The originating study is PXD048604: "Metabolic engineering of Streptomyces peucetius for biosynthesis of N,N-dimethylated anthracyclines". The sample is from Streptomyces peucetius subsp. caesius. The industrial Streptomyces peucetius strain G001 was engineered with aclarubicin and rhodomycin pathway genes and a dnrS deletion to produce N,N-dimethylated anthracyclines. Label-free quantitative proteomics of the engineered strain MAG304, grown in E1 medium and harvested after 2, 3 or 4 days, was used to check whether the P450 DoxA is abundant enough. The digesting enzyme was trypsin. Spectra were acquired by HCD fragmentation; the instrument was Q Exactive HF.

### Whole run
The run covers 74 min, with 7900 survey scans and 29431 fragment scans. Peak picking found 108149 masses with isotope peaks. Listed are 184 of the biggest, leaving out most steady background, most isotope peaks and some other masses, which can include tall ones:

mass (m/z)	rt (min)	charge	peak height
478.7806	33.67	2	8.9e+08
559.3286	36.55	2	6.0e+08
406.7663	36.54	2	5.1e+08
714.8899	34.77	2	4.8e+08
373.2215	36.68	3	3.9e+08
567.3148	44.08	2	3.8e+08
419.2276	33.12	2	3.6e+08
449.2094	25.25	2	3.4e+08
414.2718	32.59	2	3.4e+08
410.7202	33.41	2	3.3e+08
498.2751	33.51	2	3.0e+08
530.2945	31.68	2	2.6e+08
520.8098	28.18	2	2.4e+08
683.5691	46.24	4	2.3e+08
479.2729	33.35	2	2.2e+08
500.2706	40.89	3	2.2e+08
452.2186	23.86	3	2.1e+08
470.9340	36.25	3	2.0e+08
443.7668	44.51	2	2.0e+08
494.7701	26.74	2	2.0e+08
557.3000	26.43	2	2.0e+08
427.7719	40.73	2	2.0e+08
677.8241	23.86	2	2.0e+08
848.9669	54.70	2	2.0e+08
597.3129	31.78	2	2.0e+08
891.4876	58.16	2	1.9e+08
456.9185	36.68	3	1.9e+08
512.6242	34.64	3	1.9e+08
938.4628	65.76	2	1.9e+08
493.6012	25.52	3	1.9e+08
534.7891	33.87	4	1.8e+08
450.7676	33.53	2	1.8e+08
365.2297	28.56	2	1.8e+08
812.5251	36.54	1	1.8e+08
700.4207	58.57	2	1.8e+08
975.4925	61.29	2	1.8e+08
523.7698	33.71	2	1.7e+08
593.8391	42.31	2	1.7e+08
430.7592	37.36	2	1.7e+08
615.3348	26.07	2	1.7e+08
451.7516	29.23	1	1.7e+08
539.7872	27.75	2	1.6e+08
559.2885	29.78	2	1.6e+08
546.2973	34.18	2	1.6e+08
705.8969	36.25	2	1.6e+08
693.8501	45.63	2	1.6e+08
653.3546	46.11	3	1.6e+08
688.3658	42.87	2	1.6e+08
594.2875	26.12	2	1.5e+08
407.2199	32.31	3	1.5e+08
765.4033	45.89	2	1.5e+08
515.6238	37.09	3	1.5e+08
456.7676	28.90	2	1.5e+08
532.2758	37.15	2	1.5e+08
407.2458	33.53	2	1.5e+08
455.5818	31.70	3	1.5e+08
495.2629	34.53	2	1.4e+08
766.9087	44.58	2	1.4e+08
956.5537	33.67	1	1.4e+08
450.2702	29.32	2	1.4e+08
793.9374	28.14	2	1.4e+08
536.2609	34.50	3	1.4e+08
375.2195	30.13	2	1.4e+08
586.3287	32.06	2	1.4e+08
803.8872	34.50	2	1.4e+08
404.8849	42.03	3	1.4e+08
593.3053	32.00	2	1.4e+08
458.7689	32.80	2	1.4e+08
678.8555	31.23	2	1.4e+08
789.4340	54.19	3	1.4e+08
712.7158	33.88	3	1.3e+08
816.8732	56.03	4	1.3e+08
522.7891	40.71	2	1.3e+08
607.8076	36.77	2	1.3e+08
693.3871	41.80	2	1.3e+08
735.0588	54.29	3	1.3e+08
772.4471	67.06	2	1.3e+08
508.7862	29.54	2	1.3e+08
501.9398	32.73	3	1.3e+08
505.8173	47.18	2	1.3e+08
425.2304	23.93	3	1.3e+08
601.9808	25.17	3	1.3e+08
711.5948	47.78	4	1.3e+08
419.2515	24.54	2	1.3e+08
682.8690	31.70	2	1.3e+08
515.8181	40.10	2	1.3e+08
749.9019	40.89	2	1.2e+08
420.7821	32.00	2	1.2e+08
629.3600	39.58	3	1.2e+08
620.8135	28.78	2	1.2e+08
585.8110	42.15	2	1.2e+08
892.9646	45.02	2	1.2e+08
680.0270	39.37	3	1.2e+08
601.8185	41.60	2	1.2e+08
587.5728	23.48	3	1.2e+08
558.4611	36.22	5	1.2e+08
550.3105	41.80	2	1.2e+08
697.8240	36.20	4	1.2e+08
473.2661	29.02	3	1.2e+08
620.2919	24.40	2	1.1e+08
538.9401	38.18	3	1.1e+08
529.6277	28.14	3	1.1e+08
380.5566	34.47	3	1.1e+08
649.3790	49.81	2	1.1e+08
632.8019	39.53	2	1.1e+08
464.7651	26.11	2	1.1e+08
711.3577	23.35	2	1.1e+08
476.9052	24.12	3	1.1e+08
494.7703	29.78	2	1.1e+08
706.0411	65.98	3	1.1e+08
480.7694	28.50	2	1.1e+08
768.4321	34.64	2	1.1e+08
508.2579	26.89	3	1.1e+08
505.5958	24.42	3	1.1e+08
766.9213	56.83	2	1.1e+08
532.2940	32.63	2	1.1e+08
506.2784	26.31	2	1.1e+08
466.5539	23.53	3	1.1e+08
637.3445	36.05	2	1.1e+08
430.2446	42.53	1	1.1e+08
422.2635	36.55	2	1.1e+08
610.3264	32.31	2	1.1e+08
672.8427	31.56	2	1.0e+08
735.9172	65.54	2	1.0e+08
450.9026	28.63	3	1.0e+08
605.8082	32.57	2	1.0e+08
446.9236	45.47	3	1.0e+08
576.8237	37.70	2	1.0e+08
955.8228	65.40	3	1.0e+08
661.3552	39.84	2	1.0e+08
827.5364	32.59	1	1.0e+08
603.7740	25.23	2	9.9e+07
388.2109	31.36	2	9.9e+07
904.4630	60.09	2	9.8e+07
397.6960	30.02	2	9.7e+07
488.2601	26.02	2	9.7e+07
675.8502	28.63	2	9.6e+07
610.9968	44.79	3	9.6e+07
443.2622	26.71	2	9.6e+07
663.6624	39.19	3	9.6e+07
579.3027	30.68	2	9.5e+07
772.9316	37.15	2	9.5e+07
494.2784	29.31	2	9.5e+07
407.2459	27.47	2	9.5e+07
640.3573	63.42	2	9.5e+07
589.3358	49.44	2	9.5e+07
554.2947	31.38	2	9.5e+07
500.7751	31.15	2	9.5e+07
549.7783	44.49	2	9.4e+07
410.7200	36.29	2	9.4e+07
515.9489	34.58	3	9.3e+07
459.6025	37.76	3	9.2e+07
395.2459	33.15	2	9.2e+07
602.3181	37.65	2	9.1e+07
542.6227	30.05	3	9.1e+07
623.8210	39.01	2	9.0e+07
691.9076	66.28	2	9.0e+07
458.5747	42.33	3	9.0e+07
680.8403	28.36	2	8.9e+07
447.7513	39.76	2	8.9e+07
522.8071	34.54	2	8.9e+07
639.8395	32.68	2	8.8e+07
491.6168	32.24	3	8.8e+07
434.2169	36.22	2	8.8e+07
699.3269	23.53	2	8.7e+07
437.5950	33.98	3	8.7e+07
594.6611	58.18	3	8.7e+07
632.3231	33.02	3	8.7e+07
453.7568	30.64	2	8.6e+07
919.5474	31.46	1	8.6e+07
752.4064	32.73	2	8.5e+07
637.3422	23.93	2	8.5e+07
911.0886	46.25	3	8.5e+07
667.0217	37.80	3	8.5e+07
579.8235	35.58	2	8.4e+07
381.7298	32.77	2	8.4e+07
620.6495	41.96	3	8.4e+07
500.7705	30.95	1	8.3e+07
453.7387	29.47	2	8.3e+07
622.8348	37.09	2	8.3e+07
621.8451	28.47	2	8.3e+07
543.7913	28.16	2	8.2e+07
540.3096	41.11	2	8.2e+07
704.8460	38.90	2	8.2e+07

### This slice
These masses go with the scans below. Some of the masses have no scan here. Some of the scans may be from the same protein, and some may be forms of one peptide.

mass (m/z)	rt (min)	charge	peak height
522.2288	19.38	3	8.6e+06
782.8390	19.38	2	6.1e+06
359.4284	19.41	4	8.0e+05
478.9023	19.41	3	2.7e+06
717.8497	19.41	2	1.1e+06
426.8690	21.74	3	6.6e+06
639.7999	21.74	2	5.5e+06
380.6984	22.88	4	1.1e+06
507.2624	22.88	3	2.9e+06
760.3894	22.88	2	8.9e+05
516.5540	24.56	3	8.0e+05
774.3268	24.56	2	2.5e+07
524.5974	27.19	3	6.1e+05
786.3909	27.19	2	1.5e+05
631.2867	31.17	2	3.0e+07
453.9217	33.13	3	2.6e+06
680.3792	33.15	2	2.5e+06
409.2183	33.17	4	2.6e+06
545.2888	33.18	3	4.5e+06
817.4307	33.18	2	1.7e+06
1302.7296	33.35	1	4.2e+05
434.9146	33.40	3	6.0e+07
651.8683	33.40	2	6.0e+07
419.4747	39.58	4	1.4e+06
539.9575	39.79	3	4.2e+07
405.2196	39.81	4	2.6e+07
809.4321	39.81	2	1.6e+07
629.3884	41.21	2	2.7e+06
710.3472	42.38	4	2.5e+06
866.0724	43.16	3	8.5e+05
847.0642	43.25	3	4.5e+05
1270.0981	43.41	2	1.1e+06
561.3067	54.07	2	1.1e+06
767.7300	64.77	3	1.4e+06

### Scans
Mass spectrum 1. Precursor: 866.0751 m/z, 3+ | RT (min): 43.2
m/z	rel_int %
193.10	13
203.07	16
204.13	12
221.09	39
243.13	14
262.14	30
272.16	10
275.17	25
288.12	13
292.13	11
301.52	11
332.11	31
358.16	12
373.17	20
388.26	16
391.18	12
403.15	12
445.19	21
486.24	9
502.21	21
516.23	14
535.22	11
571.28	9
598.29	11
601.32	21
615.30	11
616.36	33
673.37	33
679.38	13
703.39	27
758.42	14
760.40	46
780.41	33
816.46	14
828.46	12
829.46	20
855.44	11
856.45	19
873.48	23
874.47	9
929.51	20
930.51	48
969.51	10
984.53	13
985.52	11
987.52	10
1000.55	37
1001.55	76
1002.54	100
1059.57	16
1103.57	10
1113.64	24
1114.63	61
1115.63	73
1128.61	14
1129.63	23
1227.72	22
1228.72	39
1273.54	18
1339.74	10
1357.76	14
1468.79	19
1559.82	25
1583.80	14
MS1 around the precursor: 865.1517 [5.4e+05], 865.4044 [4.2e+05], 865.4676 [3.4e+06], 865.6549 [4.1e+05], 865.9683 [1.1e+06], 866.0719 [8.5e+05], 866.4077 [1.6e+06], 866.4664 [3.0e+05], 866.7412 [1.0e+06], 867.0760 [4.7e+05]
Fragment ions: none
ID: no peptide assigned

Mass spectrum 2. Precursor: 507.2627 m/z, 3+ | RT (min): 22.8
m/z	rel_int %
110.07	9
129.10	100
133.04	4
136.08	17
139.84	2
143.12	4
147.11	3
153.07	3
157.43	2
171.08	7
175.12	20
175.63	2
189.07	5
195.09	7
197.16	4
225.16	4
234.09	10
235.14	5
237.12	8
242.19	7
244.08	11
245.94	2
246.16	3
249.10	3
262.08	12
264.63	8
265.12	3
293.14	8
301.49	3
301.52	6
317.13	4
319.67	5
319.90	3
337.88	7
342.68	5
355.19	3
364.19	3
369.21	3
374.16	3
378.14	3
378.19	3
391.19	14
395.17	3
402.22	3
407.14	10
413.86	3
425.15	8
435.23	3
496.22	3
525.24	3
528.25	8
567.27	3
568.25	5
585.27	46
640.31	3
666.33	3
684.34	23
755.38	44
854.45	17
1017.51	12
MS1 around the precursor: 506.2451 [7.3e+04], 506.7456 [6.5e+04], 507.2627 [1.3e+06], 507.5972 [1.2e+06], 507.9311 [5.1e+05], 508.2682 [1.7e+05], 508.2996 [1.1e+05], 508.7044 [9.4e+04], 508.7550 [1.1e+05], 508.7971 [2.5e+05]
Fragment ions:
175.12	y1 +R
391.19	y3 +SE
528.25	y4 +H
264.63	y4²⁺
585.27	y5 +G
293.14	y5²⁺
684.34	y6 +V
342.68	y6²⁺
755.38	y7 +A
378.19	y7²⁺
854.45	y8 +V
1017.51	y9 +Y
242.19	b2 +LK
402.22	b3 +C(cam)
666.33	b5 +TY
374.16	y3-NH3
567.27	y5-H2O
568.25	y5-NH3
225.16	b2-NH3
195.09	int(GH)
234.09	int(C(cam)T-CO)
237.12	int(TY-CO)
244.08	int(C(cam)T-H2O)
262.08	int(C(cam)T)
265.12	int(TY)
364.19	int(TYV)
407.14	int(C(cam)TY-H2O)
425.15	int(C(cam)TY)
110.07	imm(H)
133.04	imm(C(cam))
136.08	imm(Y)
ID: LKC(cam)TYVAVGHSER
Confidence: 0.98
Could also be: none found
Source protein: Triosephosphate isomerase (tpiA, A0ABY6I3E8)

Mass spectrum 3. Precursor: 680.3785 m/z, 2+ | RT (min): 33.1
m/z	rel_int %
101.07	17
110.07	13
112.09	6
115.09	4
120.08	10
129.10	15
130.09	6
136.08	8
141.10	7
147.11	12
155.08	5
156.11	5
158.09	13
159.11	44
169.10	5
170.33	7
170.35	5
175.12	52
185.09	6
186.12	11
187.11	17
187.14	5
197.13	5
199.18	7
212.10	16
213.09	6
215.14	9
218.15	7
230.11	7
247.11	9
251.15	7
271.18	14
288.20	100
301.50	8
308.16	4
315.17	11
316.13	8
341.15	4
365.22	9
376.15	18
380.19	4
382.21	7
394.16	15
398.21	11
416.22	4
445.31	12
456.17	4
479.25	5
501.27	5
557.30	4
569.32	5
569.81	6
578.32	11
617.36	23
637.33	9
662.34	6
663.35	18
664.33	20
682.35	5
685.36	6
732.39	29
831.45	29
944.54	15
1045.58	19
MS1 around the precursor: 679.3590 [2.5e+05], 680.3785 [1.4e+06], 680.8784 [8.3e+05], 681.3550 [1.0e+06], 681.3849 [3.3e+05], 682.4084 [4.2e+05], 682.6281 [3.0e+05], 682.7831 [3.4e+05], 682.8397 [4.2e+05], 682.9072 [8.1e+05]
Fragment ions:
147.11	y1 +K
445.31	y3 +K(cam)L
617.36	y5 +GD
732.39	y6 +D
831.45	y7 +V
944.54	y8 +L
1045.58	y9 +T
187.11	b2 +SV
315.17	b3 +Q
416.22	b4 +T
129.10	y1-H2O
130.09	y1-NH3
578.32	y10-H2O²⁺
169.10	b2-H2O
398.21	b4-H2O
159.11	a2
101.07	imm(Q)
ID: SVQTLVDGDK(cam)LK
Confidence: 0.70
Could also be: none of these (0.30)
Source protein: Triosephosphate isomerase (tpiA, A0ABY6I3E8), if the peptide is right

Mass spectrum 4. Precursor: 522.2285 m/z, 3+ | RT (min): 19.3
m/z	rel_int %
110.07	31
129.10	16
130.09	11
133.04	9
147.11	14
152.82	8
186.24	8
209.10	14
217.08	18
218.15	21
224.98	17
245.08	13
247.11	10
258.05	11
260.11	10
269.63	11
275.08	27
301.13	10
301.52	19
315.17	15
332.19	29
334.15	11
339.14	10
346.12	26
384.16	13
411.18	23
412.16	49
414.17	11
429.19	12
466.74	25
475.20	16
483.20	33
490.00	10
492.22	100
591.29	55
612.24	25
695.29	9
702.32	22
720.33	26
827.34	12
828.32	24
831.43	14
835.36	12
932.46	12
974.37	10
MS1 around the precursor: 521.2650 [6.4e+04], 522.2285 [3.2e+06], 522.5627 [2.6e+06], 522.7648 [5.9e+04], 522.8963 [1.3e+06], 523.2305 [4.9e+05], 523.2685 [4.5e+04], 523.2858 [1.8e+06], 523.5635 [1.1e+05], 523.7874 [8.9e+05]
Fragment ions:
147.11	y1 +K
218.15	y2 +A
332.19	y3 +N
492.22	y4 +C(cam)
591.29	y5 +V
720.33	y6 +E
835.36	y7 +D
429.19	b3 +QYH
974.37	b8
129.10	y1-H2O
130.09	y1-NH3
315.17	y3-NH3
475.20	y4-NH3
702.32	y6-H2O
411.18	b3-H2O
412.16	b3-NH3
483.20	b4-NH3
612.24	b5-NH3
827.34	b7-H2O
828.32	b7-NH3
414.17	b7-H2O²⁺
209.10	int(HA)
217.08	int(TD)
260.11	int(VC(cam))
275.08	int(C(cam)N)
301.13	int(YH)
346.12	int(C(cam)NA)
110.07	imm(H)
133.04	imm(C(cam))
ID: QYHAETDEVC(cam)NAK
Confidence: 0.99
Could also be: none found

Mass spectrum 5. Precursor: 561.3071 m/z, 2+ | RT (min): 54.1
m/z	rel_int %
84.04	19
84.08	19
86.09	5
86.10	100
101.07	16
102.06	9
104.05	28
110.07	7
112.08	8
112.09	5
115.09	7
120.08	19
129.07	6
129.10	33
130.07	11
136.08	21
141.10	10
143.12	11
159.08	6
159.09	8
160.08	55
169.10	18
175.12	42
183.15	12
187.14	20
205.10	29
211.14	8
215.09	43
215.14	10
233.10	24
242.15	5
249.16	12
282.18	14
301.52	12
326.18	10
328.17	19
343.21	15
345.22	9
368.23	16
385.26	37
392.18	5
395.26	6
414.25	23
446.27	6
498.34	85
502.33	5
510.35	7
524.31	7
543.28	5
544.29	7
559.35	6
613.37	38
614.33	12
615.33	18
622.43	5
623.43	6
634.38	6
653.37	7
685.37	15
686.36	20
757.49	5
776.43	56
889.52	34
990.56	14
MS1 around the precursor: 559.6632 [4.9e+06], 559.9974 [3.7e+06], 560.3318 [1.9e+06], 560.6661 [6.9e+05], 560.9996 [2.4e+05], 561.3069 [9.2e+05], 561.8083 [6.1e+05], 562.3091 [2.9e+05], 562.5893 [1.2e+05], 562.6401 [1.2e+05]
Fragment ions:
175.12	y1 +R
385.26	y3 +PL
498.34	y4 +I
613.37	y5 +D
776.43	y6 +Y
889.52	y7 +L
990.56	y8 +T
233.10	b2 +MT
368.23	y3-NH3
215.09	b2-H2O
328.17	b3-H2O
205.10	a2
183.15	int(IP-CO)
187.14	int(TL-CO)
211.14	int(IP)
215.14	int(TL)
86.10	imm(L/I)
104.05	imm(M)
112.09	imm(R-NH3)
136.08	imm(Y)
ID: MTLYDIPLR
Confidence: 0.99
Could also be: none found

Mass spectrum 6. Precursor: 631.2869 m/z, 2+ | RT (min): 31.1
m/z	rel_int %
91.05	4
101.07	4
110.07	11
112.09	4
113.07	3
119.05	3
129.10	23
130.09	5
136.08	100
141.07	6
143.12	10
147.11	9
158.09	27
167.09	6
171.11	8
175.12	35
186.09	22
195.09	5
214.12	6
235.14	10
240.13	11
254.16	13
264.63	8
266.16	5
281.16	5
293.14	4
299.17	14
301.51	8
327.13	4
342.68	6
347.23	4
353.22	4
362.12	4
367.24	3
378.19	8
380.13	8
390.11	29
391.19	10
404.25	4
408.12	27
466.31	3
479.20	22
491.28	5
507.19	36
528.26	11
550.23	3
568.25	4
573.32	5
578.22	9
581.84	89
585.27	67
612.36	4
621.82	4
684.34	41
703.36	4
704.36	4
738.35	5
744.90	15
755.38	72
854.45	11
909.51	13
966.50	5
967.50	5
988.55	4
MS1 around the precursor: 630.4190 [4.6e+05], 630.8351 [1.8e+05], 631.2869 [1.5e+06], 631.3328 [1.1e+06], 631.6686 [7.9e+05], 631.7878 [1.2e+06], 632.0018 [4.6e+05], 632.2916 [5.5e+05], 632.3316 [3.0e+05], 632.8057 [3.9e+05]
Compared with scan 2, this peptide measures about 258.21 Da lighter. The peaks in common include that scan's y4, y5, y5²⁺, y6, y6²⁺, y7, y7²⁺ and y8. Shifted by that mass: that scan's b5 to 408.12 (b3 here).
Fragment ions:
175.12	y1 +R
391.19	y3 +SE
528.26	y4 +H
585.27	y5 +G
293.14	y5²⁺
684.34	y6 +V
342.68	y6²⁺
755.38	y7 +A
378.19	y7²⁺
854.45	y8 +V
408.12	b3 +C(pyrocam)TY
507.19	b4 +V
578.22	b5 +A
158.09	y1-NH3
568.25	y5-NH3
738.35	y7-NH3
390.11	b3-H2O
380.13	a3
479.20	a4
550.23	a5
143.12	int(VA-CO)
167.09	int(GH-CO)
171.11	int(VA)
195.09	int(GH)
110.07	imm(H)
112.09	imm(R-NH3)
136.08	imm(Y)
ID: C(pyrocam)TYVAVGHSER
Confidence: 0.70
Could also be: none of these (0.30)
Source protein: Triosephosphate isomerase (tpiA, A0ABY6I3E8), if the peptide is right

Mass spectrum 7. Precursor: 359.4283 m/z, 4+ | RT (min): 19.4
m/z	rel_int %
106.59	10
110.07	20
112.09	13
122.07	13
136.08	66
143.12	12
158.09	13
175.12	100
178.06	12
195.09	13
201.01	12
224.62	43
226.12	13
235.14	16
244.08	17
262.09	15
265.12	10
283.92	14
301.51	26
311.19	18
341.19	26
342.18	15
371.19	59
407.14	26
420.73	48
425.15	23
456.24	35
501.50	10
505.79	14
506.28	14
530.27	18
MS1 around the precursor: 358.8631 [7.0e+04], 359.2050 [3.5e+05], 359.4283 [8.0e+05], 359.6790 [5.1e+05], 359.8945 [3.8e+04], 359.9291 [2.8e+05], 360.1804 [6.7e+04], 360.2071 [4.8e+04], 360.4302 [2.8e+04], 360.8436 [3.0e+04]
Fragment ions:
175.12	y1 +R
371.19	y6²⁺
420.73	y7²⁺ +V
456.24	y8²⁺ +A
505.79	y9²⁺ +V
262.09	b2 +C(cam)T
425.15	b3 +Y
158.09	y1-NH3
530.27	y4-NH3
244.08	b2-H2O
407.14	b3-H2O
195.09	int(GH)
110.07	imm(H)
112.09	imm(R-NH3)
136.08	imm(Y)
ID: C(cam)TYVAVGHSERR
Confidence: 0.99
Could also be: none found
Source protein: Triosephosphate isomerase (tpiA, A0ABY6I3E8)

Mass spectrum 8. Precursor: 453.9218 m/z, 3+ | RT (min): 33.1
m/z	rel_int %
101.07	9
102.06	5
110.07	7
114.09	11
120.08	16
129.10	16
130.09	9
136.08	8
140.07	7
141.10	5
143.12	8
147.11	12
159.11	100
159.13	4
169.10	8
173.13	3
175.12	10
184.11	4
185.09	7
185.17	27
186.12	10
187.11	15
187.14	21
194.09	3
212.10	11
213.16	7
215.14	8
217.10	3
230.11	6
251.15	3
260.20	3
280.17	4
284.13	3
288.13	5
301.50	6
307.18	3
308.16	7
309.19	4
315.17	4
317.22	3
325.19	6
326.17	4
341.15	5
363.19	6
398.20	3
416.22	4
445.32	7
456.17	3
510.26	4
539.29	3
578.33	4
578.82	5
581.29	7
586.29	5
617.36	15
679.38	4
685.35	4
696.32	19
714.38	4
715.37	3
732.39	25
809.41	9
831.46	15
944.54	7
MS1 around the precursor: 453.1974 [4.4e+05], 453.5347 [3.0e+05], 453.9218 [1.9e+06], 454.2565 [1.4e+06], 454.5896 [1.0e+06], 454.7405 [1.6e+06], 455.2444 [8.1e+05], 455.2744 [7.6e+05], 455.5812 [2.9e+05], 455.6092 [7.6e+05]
Fragment ions:
147.11	y1 +K
260.20	y2 +L
445.32	y3 +K(cam)
617.36	y5 +GD
309.19	y5²⁺
732.39	y6 +D
831.46	y7 +V
944.54	y8 +L
187.11	b2 +SV
315.17	b3 +Q
416.22	b4 +T
129.10	y1-H2O
130.09	y1-NH3
714.38	y6-H2O
715.37	y6-NH3
578.33	y10-H2O²⁺
578.82	y10-NH3²⁺
169.10	b2-H2O
398.20	b4-H2O
159.11	a2
185.17	int(LV-CO)
187.14	int(TL-CO)
212.10	int(QT-H2O)
213.16	int(LV)
215.14	int(TL)
230.11	int(QT)
101.07	imm(Q)
ID: SVQTLVDGDK(cam)LK
Confidence: 0.70
Could also be: none of these (0.30)
Source protein: Triosephosphate isomerase (tpiA, A0ABY6I3E8), if the peptide is right

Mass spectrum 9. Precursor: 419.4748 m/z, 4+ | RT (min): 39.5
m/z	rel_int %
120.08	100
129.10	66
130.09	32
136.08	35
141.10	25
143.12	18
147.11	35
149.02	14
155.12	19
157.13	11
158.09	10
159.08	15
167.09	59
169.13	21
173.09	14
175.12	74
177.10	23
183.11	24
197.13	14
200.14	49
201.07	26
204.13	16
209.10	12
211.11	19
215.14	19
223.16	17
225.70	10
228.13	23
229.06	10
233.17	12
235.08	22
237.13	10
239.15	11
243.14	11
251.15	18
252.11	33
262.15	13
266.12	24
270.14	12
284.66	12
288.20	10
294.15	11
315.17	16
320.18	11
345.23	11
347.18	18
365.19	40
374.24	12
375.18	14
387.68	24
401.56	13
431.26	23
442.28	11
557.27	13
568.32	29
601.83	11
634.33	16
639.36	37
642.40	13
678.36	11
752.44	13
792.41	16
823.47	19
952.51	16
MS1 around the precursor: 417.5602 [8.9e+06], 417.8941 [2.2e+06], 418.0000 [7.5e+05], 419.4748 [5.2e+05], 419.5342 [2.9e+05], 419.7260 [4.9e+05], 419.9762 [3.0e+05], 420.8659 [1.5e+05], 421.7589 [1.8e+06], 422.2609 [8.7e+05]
Fragment ions:
147.11	y1 +K
374.24	y3 +VQ
568.32	y4 +H(cam)
284.66	y4²⁺
639.36	y5 +A
320.18	y5²⁺
752.44	y6 +I
823.47	y7 +A
952.51	y8 +E
601.83	y10²⁺ +HL
401.56	y10³⁺
129.10	y1-H2O
130.09	y1-NH3
229.06	b2-NH3
ID: MNLNHLEAIAH(cam)VQK
Confidence: 0.60
Could also be: none of these (0.40)
Source protein: Triosephosphate isomerase (tpiA, A0ABY6I3E8), if the peptide is right

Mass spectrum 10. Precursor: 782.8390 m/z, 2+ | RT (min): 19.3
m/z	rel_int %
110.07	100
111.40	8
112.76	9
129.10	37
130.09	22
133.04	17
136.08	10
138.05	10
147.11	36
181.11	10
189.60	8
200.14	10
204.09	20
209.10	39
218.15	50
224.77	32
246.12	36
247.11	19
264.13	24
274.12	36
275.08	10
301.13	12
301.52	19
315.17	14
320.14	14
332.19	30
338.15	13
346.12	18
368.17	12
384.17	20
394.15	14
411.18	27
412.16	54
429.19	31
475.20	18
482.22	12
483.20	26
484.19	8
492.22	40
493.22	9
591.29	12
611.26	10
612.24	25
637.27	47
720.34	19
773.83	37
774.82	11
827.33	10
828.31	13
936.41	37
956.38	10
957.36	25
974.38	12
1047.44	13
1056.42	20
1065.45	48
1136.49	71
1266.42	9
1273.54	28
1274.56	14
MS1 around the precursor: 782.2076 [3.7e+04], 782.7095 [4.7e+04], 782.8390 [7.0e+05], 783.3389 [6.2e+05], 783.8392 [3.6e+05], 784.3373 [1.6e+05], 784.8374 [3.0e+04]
Same neutral mass as scan 4, in a different charge state and at about the same time. The peaks in common include that scan's b3, b8, y1, y2, y3, y4, y5 and y6.
Fragment ions:
147.11	y1 +K
218.15	y2 +A
332.19	y3 +N
492.22	y4 +C(cam)
591.29	y5 +V
720.34	y6 +E
936.41	y8 +TD
1065.45	y9 +E
1136.49	y10 +A
1273.54	y11 +H
637.27	y11²⁺
429.19	b3 +QYH
974.38	b8
129.10	y1-H2O
130.09	y1-NH3
200.14	y2-H2O
315.17	y3-NH3
475.20	y4-NH3
1047.44	y9-H2O
274.12	b2-H2O
411.18	b3-H2O
412.16	b3-NH3
482.22	b4-H2O
483.20	b4-NH3
611.26	b5-H2O
612.24	b5-NH3
827.33	b7-H2O
828.31	b7-NH3
956.38	b8-H2O
957.36	b8-NH3
1056.42	b9-NH3
264.13	a2
773.83	precursor-H2O²⁺
181.11	int(HA-CO)
209.10	int(HA)
275.08	int(C(cam)N)
301.13	int(YH)
320.14	int(HAE-H2O)
338.15	int(HAE)
346.12	int(C(cam)NA)
110.07	imm(H)
133.04	imm(C(cam))
136.08	imm(Y)
ID: QYHAETDEVC(cam)NAK
Confidence: 0.99
Could also be: none found

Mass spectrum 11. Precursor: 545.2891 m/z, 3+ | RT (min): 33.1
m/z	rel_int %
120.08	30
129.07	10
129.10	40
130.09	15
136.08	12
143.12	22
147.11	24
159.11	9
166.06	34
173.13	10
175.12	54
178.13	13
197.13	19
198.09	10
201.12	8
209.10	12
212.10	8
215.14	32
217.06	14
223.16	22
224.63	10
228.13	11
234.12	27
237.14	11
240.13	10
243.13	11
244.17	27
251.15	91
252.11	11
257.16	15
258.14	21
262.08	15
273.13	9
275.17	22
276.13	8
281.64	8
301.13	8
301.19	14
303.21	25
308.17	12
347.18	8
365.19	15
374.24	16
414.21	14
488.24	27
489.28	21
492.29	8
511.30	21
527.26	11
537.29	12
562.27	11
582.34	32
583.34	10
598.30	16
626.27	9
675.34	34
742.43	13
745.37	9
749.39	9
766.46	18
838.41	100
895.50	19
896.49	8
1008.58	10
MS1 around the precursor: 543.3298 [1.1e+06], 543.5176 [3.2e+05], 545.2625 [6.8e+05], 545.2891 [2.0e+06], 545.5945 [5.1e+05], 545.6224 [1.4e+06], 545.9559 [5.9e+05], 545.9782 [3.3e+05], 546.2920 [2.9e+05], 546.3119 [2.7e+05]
Fragment ions:
147.11	y1 +K
275.17	y2 +Q
374.24	y3 +V
511.30	y4 +H
582.34	y5 +A
766.46	y7 +AI
895.50	y8 +E
1008.58	y9 +L
262.08	b2 +M(ox)N
626.27	b5 +LNH
562.27	b10²⁺
129.10	y1-H2O
130.09	y1-NH3
257.16	y2-H2O
258.14	y2-NH3
198.09	b2-CH4SO
347.18	a3
ID: M(ox)NLNHLEAIAHVQK
Confidence: 0.99
Could also be: none found
Source protein: Triosephosphate isomerase (tpiA, A0ABY6I3E8)

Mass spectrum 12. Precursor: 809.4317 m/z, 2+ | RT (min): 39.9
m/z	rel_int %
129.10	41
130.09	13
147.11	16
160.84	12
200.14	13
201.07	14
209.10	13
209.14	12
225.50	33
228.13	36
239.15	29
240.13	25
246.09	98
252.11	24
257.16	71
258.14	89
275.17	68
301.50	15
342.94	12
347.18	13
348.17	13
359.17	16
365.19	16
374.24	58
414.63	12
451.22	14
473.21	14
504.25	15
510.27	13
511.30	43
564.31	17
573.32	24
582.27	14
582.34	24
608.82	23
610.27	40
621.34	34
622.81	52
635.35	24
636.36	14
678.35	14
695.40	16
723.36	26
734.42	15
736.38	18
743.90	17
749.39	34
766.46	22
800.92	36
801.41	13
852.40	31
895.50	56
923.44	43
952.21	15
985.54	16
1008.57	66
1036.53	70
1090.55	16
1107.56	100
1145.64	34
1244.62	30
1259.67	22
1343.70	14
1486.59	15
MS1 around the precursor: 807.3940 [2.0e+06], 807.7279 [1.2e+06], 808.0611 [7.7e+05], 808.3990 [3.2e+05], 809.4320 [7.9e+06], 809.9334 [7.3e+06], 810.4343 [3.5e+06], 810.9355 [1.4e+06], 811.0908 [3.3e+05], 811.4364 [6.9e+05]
Against scan 11, this peptide measures about 16.00 Da lighter. Shared peaks include scan 11's y1, y2, y3, y4, y5, y7, y8 and y9. Shifted by that mass: that scan's b2 to 246.09, b5 to 610.27.
Fragment ions:
147.11	y1 +K
275.17	y2 +Q
374.24	y3 +V
511.30	y4 +H
582.34	y5 +A
766.46	y7 +AI
895.50	y8 +E
1008.57	y9 +L
1145.64	y10 +H
573.32	y10²⁺
1259.67	y11 +N
743.90	y13²⁺ +NL
246.09	b2 +MN
359.17	b3 +L
473.21	b4 +N
610.27	b5 +H
723.36	b6 +L
852.40	b7 +E
923.44	b8 +A
1036.53	b9 +I
1107.56	b10 +A
1244.62	b11 +H
622.81	b11²⁺
1343.70	b12 +V
736.38	b13²⁺ +Q
129.10	y1-H2O
130.09	y1-NH3
257.16	y2-H2O
258.14	y2-NH3
564.31	y10-H2O²⁺
621.34	y11-H2O²⁺
1090.55	b10-NH3
800.92	precursor-NH3²⁺
200.14	int(NL-CO)
209.10	int(AH)
228.13	int(NL)
252.11	int(NH)
365.19	int(LNH)
ID: MNLNHLEAIAHVQK
Confidence: 0.99
Could also be: none found
Source protein: Triosephosphate isomerase (tpiA, A0ABY6I3E8)

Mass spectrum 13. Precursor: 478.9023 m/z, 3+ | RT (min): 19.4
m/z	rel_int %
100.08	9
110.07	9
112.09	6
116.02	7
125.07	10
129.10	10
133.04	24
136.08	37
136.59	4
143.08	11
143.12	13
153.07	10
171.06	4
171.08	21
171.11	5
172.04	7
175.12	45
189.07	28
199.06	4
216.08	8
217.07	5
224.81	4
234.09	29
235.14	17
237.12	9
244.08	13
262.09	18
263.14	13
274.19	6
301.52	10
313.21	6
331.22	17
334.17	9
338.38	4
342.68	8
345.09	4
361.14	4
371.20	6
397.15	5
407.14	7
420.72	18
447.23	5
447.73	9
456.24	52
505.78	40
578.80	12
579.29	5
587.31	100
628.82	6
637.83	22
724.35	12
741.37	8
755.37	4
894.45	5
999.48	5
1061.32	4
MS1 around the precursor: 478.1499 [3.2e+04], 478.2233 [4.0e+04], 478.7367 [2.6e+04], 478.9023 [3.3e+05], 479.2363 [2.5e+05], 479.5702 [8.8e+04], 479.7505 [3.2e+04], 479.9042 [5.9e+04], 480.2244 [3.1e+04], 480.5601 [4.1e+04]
The same neutral mass as scan 7, in a different charge state and at about the same time. The peaks in common include that scan's b2, y1, y7²⁺, y8²⁺ and y9²⁺.
Fragment ions:
175.12	y1 +R
331.22	y2 +R
342.68	y5²⁺ +HSE
741.37	y6 +G
420.72	y7²⁺ +V
456.24	y8²⁺ +A
505.78	y9²⁺ +V
587.31	y10²⁺ +Y
637.83	y11²⁺ +T
262.09	b2 +C(cam)T
313.21	y2-H2O
724.35	y6-NH3
894.45	y8-NH3
447.23	y8-H2O²⁺
447.73	y8-NH3²⁺
578.80	y10-NH3²⁺
244.08	b2-H2O
407.14	b3-H2O
133.04	a1
234.09	a2
397.15	a3
143.12	int(VA-CO)
171.11	int(VA)
235.14	int(YV-CO)
263.14	int(YV)
110.07	imm(H)
112.09	imm(R-NH3)
136.08	imm(Y)
ID: C(cam)TYVAVGHSERR
Confidence: 0.99
Could also be: none found
Source protein: Triosephosphate isomerase (tpiA, A0ABY6I3E8)

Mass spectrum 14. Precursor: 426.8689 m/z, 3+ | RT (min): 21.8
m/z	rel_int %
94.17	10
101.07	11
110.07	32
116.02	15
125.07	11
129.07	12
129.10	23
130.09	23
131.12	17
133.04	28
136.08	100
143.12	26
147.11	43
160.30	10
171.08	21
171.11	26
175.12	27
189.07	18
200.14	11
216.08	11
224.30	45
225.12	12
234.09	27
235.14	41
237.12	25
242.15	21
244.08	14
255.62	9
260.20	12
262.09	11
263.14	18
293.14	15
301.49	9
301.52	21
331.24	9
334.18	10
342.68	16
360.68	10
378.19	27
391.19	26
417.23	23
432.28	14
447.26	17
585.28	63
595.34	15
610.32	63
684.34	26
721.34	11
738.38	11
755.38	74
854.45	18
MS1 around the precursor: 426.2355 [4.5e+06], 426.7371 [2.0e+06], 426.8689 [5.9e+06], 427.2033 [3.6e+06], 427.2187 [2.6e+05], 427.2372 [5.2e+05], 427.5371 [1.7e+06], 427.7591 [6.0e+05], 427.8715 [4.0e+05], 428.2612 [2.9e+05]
Against scan 7, the neutral mass is about 156.10 Da lighter. Shared peaks include that scan's b2 and y1. Shifted by that mass, divided by the ion's charge: that scan's y6²⁺ to 293.14 (y5²⁺ here), y7²⁺ to 342.68 (y6²⁺ here), y8²⁺ to 378.19 (y7²⁺ here).
Fragment ions:
175.12	y1 +R
391.19	y3 +SE
585.28	y5 +GH
293.14	y5²⁺
684.34	y6 +V
342.68	y6²⁺
755.38	y7 +A
378.19	y7²⁺
854.45	y8 +V
262.09	b2 +C(cam)T
255.62	y4-H2O²⁺
244.08	b2-H2O
133.04	a1
234.09	a2
143.12	int(VA-CO)
171.11	int(VA)
235.14	int(YV-CO)
263.14	int(YV)
334.18	int(YVA)
110.07	imm(H)
136.08	imm(Y)
ID: C(cam)TYVAVGHSER
Confidence: 0.99
Could also be: none found
Source protein: Triosephosphate isomerase (tpiA, A0ABY6I3E8)

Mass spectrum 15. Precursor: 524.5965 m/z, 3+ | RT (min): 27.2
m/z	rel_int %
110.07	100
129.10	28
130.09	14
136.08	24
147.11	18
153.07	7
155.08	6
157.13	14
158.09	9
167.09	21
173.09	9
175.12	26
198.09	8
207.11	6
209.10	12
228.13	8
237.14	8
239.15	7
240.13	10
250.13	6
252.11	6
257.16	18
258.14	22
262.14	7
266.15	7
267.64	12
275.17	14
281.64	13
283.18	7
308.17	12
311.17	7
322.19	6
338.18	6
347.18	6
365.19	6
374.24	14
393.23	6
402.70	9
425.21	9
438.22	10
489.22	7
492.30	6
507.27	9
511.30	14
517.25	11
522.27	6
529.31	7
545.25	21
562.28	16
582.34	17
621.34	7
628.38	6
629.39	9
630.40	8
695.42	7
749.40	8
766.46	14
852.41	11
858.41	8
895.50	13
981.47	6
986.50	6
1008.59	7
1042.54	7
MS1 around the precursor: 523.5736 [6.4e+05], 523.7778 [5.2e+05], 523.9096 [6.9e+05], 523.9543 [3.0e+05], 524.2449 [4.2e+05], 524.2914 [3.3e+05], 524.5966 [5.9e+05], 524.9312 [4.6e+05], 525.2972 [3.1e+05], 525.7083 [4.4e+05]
Fragment ions:
175.12	y1 +R
338.18	y2 +Y
852.41	y6
981.47	y7 +E
158.09	y1-NH3
157.13	a2
136.08	imm(Y)
ID: LAYATAEQEEKYR
Confidence: 0.90
Could also be: none found
Source protein: DNA 3'-5' helicase (OGH68_16230, A0ABY6IAV2)

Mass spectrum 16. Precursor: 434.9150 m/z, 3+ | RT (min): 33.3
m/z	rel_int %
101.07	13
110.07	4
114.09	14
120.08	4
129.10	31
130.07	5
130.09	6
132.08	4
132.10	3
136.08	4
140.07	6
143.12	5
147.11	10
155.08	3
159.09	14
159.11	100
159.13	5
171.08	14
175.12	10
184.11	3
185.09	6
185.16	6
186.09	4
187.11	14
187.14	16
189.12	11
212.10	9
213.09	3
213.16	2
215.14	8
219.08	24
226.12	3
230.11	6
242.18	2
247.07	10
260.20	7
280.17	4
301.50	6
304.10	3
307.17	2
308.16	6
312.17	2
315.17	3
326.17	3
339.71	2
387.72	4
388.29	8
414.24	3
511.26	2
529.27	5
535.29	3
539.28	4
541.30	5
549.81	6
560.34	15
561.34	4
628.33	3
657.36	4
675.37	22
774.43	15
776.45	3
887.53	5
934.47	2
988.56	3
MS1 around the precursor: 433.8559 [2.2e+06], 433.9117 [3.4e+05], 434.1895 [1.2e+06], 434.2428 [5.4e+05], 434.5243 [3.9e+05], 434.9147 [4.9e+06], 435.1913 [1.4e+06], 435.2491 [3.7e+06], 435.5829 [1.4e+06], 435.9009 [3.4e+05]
Fragment ions:
147.11	y1 +K
260.20	y2 +L
388.29	y3 +K
560.34	y5 +GD
675.37	y6 +D
774.43	y7 +V
387.72	y7²⁺
887.53	y8 +L
988.56	y9 +T
187.11	b2 +SV
315.17	b3 +Q
129.10	y1-H2O
130.09	y1-NH3
242.18	y2-H2O
657.36	y6-H2O
549.81	y10-H2O²⁺
159.11	a2
185.16	int(LV-CO)
187.14	int(TL-CO)
212.10	int(QT-H2O)
213.16	int(LV)
215.14	int(TL)
230.11	int(QT)
414.24	int(GDKL)
101.07	imm(Q)
ID: SVQTLVDGDKLK
Confidence: 0.99
Could also be: none found
Source protein: Triosephosphate isomerase (tpiA, A0ABY6I3E8)

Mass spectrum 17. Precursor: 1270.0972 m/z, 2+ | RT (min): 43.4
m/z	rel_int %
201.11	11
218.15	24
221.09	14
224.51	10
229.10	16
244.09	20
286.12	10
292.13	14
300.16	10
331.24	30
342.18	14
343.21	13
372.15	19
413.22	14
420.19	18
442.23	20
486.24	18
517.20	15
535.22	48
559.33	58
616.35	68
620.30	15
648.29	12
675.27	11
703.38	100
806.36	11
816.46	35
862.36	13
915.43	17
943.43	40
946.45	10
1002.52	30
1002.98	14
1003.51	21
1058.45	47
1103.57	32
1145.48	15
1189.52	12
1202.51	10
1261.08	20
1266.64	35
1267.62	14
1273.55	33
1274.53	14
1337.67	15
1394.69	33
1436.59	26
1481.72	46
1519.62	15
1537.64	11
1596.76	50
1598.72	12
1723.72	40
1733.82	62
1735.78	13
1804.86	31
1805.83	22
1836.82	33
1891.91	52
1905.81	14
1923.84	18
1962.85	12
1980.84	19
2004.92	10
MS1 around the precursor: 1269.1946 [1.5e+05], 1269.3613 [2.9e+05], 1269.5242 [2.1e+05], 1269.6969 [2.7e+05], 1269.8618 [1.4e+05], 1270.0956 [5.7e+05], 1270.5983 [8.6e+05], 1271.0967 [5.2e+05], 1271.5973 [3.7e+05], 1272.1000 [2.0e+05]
Fragment ions:
218.15	y2 +AK
331.24	y3 +L
559.33	y5 +PM
616.35	y6 +G
703.38	y7 +S
816.46	y8 +I
1002.52	y10 +GE
1103.57	y11 +T
1266.64	y12 +Y
1337.67	y13 +A
1394.69	y14 +G
1481.72	y15 +S
1596.76	y16 +D
1733.82	y17 +H
1804.86	y18 +A
1891.91	y19 +S
946.45	y19²⁺
1002.98	y20²⁺ +I
221.09	b2 +YG
292.13	b3 +A
420.19	b4 +Q
535.22	b5 +D
648.29	b6 +I
806.36	b8 +SA
943.43	b9 +H
1058.45	b10 +D
1145.48	b11 +S
1202.51	b12 +G
1273.55	b13 +A
1436.59	b14 +Y
1537.64	b15 +T
1723.72	b17 +GE
862.36	b17²⁺
1836.82	b18 +I
1923.84	b19 +S
1980.84	b20 +G
517.20	b5-H2O
1519.62	b15-H2O
1905.81	b19-H2O
1962.85	b20-H2O
620.30	a6
915.43	a9
1261.08	precursor-H2O²⁺
201.11	int(PM-CO)
229.10	int(PM)
244.09	int(QD)
286.12	int(GPM)
300.16	int(GEI)
342.18	int(PML)
372.15	int(GAQD)
413.22	int(PMLA)
ID: YGAQDISAHDSGAYTGEISGPMLAK
Confidence: 0.99
Could also be: none found
Source protein: Triosephosphate isomerase (tpiA, A0ABY6I3E8)

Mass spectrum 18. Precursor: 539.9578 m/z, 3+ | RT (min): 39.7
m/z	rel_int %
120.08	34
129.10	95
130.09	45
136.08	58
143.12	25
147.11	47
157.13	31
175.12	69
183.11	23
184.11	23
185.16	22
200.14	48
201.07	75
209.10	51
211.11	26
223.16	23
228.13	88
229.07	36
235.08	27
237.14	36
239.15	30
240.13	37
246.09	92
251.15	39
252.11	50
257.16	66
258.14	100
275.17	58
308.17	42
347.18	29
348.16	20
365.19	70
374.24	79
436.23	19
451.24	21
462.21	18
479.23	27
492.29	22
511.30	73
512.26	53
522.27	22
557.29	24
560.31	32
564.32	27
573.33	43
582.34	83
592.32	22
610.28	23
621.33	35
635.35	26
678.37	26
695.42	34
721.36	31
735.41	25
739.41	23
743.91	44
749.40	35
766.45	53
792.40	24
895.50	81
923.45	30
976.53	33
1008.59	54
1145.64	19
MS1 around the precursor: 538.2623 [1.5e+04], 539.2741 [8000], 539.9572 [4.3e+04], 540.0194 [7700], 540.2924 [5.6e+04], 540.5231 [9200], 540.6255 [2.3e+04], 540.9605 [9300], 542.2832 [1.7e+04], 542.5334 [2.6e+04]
Same neutral mass as scan 12, in a different charge state and at about the same time. Recurring here: scan 12's y4, y5, y7, y8, y9, y10, y10²⁺ and y13²⁺.
Fragment ions:
147.11	y1 +K
275.17	y2 +Q
374.24	y3 +V
511.30	y4 +H
582.34	y5 +A
695.42	y6 +I
766.45	y7 +A
895.50	y8 +E
1008.59	y9 +L
1145.64	y10 +H
573.33	y10²⁺
743.91	y13²⁺ +NLN
246.09	b2 +MN
610.28	b5 +LNH
923.45	b8 +LEA
129.10	y1-H2O
130.09	y1-NH3
257.16	y2-H2O
258.14	y2-NH3
564.32	y10-H2O²⁺
621.33	y11-H2O²⁺
735.41	y13-NH3²⁺
229.07	b2-NH3
200.14	int(NL-CO)
209.10	int(AH)
223.16	int(HL-CO)
228.13	int(NL)
237.14	int(HV)
251.15	int(HL)
252.11	int(NH)
308.17	int(AHV)
365.19	int(LNH)
436.23	int(AHVQ)
479.23	int(NLNH)
ID: MNLNHLEAIAHVQK
Confidence: 0.99
Could also be: none found
Source protein: Triosephosphate isomerase (tpiA, A0ABY6I3E8)

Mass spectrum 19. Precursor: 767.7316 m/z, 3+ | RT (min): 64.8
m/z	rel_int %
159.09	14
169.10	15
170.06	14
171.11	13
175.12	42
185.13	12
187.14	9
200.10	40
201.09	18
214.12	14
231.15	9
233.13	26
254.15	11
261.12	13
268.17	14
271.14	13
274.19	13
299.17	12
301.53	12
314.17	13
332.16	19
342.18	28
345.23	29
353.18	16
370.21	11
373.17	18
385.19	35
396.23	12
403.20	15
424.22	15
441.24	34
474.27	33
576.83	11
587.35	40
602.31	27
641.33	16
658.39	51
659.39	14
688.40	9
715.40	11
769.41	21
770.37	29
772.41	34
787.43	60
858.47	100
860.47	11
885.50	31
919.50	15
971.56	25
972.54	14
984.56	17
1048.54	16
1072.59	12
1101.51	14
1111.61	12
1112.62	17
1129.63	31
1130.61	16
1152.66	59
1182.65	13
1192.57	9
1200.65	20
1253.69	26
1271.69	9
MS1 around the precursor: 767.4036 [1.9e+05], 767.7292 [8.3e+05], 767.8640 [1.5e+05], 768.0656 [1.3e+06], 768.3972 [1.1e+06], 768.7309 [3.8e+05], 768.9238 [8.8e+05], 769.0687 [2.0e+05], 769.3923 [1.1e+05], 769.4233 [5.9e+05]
Fragment ions: none
ID: no peptide assigned

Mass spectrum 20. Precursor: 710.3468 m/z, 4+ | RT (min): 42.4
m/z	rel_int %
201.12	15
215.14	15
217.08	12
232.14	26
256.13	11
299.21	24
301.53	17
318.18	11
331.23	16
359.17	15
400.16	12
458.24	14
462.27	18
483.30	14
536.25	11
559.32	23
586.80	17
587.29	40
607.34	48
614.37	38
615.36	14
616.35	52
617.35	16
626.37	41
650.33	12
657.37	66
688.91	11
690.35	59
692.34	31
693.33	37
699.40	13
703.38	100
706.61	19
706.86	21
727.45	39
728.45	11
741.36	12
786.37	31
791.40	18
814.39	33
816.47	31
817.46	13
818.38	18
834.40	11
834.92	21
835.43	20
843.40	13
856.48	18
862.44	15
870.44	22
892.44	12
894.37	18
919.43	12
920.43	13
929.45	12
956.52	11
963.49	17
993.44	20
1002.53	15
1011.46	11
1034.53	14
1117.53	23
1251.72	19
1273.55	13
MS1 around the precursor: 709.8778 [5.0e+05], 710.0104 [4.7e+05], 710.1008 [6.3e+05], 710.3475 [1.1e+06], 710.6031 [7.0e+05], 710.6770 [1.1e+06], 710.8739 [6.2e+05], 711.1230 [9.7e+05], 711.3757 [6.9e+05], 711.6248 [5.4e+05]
Fragment ions:
331.23	y3 +LAK
462.27	y4 +M
559.32	y5 +P
616.35	y6 +G
703.38	y7 +S
816.47	y8 +I
1002.53	y10 +GE
741.36	y15²⁺
834.40	b7
1034.53	b9 +IS
201.12	y2-NH3
ID: IK(cm)YGAQDISAHDSGAYTGEISGPMLAK
Confidence: 0.35
Could also be: none of these (0.65)
Source protein: Triosephosphate isomerase (tpiA, A0ABY6I3E8), if the peptide is right

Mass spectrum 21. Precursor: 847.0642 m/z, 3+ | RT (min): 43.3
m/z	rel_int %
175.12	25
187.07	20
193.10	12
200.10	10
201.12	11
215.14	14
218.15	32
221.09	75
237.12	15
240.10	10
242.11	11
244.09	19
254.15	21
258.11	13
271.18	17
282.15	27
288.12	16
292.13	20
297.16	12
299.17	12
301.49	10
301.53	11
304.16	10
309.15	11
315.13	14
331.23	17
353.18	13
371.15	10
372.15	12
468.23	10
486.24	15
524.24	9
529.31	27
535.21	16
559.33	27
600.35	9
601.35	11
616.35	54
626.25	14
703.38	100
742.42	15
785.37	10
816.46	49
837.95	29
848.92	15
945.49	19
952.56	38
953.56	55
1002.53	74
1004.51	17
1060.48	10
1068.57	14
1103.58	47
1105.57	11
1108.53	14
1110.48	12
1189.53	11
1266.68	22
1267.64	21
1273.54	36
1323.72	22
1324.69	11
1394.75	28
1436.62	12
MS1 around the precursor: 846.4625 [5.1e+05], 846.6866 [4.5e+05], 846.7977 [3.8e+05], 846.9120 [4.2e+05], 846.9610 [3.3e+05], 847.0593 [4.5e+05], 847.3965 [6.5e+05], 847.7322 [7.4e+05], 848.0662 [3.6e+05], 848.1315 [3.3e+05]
Same neutral mass as scan 17, in a different charge state and at about the same time. Recurring here: scan 17's y2, y3, y5, y6, y7, y8, y10 and y11.
Fragment ions:
218.15	y2 +AK
331.23	y3 +L
559.33	y5 +PM
616.35	y6 +G
703.38	y7 +S
816.46	y8 +I
945.49	y9 +E
1002.53	y10 +G
1103.58	y11 +T
221.09	b2 +YG
292.13	b3 +A
535.21	b5 +QD
1273.54	b13
1436.62	b14 +Y
201.12	y2-NH3
193.10	a2
187.07	int(GE)
200.10	int(AQ)
242.11	int(SGP)
244.09	int(QD)
288.12	int(TGE)
315.13	int(AQD)
372.15	int(GAQD)
ID: YGAQDISAHDSGAYTGEISGPMLAK
Confidence: 0.99
Could also be: none found
Source protein: Triosephosphate isomerase (tpiA, A0ABY6I3E8)

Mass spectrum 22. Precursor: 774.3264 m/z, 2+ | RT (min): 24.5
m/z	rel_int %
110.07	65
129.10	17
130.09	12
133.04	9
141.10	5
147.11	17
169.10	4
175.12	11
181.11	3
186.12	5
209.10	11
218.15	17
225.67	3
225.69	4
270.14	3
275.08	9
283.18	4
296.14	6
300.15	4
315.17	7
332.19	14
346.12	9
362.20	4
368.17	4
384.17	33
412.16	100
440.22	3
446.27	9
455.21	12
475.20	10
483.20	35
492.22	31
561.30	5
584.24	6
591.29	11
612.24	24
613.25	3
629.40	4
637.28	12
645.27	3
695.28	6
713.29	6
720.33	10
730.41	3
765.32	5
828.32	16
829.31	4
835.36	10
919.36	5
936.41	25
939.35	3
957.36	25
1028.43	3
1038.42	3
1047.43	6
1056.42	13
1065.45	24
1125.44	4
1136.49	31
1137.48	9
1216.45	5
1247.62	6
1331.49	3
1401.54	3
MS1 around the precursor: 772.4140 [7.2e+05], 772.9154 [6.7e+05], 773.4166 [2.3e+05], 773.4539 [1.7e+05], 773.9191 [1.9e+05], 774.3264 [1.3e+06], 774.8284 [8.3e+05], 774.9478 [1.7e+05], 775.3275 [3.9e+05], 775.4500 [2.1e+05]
Compared with scan 10, this peptide measures about 17.03 Da lighter. Recurring here: that scan's y3, y4, y5, y6, y8, y9, y10 and y11²⁺. Shifted by that mass: scan 10's b3 to 412.16, b8 to 957.36.
Fragment ions:
147.11	y1 +K
218.15	y2 +A
332.19	y3 +N
492.22	y4 +C(cam)
591.29	y5 +V
720.33	y6 +E
835.36	y7 +D
936.41	y8 +T
1065.45	y9 +E
1136.49	y10 +A
637.28	y11²⁺ +H
412.16	b3 +(pyro)-QYH
483.20	b4 +A
612.24	b5 +E
713.29	b6 +T
828.32	b7 +D
957.36	b8 +E
1056.42	b9 +V
1401.54	b12 +C(cam)NA
129.10	y1-H2O
130.09	y1-NH3
315.17	y3-NH3
475.20	y4-NH3
1047.43	y9-H2O
695.28	b6-H2O
939.35	b8-H2O
1038.42	b9-H2O
384.17	a3
455.21	a4
584.24	a5
1028.43	a9
765.32	precursor-H2O²⁺
181.11	int(HA-CO)
209.10	int(HA)
275.08	int(C(cam)N)
346.12	int(C(cam)NA)
110.07	imm(H)
133.04	imm(C(cam))
ID: (pyro)-QYHAETDEVC(cam)NAK
Confidence: 0.99
Could also be: none found

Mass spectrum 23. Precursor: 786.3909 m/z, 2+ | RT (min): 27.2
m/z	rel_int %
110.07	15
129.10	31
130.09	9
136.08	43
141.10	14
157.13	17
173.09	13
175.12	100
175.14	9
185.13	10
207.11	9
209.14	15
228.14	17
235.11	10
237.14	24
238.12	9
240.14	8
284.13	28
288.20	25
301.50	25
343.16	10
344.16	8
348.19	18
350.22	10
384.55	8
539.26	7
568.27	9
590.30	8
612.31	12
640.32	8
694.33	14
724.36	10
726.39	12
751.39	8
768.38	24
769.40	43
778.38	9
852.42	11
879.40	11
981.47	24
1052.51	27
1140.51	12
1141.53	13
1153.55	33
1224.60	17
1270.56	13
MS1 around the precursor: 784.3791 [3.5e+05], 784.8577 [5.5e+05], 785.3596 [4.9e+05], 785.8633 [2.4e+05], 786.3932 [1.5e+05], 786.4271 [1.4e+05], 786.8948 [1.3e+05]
Same neutral mass as scan 15, in a different charge state and at about the same time. Shared peaks include scan 15's y1, y6 and y7.
Fragment ions:
175.12	y1 +R
724.36	y5
852.42	y6 +Q
981.47	y7 +E
1052.51	y8 +A
1153.55	y9 +T
1224.60	y10 +A
694.33	y11²⁺ +Y
185.13	b2 +LA
348.19	b3 +Y
568.27	y9-H2O²⁺
157.13	a2
173.09	int(AT)
207.11	int(AY-CO)
235.11	int(AY)
136.08	imm(Y)
ID: LAYATAEQEEKYR
Confidence: 0.99
Could also be: none found
Source protein: DNA 3'-5' helicase (OGH68_16230, A0ABY6IAV2)

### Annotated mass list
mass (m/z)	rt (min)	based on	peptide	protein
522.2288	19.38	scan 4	QYHAETDEVC(cam)NAK	-
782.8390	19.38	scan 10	QYHAETDEVC(cam)NAK	-
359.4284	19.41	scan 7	C(cam)TYVAVGHSERR	tpiA
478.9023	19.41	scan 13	C(cam)TYVAVGHSERR	tpiA
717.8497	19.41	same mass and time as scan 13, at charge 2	C(cam)TYVAVGHSERR	tpiA
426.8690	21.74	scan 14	C(cam)TYVAVGHSER	tpiA
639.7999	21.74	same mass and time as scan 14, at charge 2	C(cam)TYVAVGHSER	tpiA
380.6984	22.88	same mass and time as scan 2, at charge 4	LKC(cam)TYVAVGHSER	tpiA
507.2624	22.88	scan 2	LKC(cam)TYVAVGHSER	tpiA
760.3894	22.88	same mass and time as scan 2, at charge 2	LKC(cam)TYVAVGHSER	tpiA
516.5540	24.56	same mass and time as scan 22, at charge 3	(pyro)-QYHAETDEVC(cam)NAK	-
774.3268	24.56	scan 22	(pyro)-QYHAETDEVC(cam)NAK	-
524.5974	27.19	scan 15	LAYATAEQEEKYR	DNA 3'-5' helicase (A0ABY6IAV2)
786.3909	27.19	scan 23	LAYATAEQEEKYR	DNA 3'-5' helicase (A0ABY6IAV2)
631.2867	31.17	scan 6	C(pyrocam)TYVAVGHSER (uncertain)	tpiA, if the peptide is right
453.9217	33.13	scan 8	SVQTLVDGDK(cam)LK (uncertain)	tpiA, if the peptide is right
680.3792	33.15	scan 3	SVQTLVDGDK(cam)LK (uncertain)	tpiA, if the peptide is right
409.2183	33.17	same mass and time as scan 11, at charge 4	M(ox)NLNHLEAIAHVQK	tpiA
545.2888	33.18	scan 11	M(ox)NLNHLEAIAHVQK	tpiA
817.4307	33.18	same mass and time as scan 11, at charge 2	M(ox)NLNHLEAIAHVQK	tpiA
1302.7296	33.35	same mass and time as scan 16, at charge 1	SVQTLVDGDKLK	tpiA
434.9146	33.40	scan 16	SVQTLVDGDKLK	tpiA
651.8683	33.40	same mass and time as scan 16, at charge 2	SVQTLVDGDKLK	tpiA
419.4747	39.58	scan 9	MNLNHLEAIAH(cam)VQK (uncertain)	tpiA, if the peptide is right
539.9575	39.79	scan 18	MNLNHLEAIAHVQK	tpiA
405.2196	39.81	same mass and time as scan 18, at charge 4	MNLNHLEAIAHVQK	tpiA
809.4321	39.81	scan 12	MNLNHLEAIAHVQK	tpiA
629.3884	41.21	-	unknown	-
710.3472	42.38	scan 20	IK(cm)YGAQDISAHDSGAYTGEISGPMLAK (only a guess)	tpiA, if the peptide is right
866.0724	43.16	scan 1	unknown	-
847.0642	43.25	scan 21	YGAQDISAHDSGAYTGEISGPMLAK	tpiA
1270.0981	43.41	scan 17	YGAQDISAHDSGAYTGEISGPMLAK	tpiA
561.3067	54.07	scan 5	MTLYDIPLR	-
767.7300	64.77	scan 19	unknown	-

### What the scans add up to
- Scans 2, 7, 11, 12, 13, 14, 16, 17, 18 and 21: 6 peptides of Triosephosphate isomerase (tpiA, A0ABY6I3E8). These scans cover residues 14-27, 53-64 and 67-105 of its 258 residues. Scans 3, 6, 8, 9 and 20 may belong here too.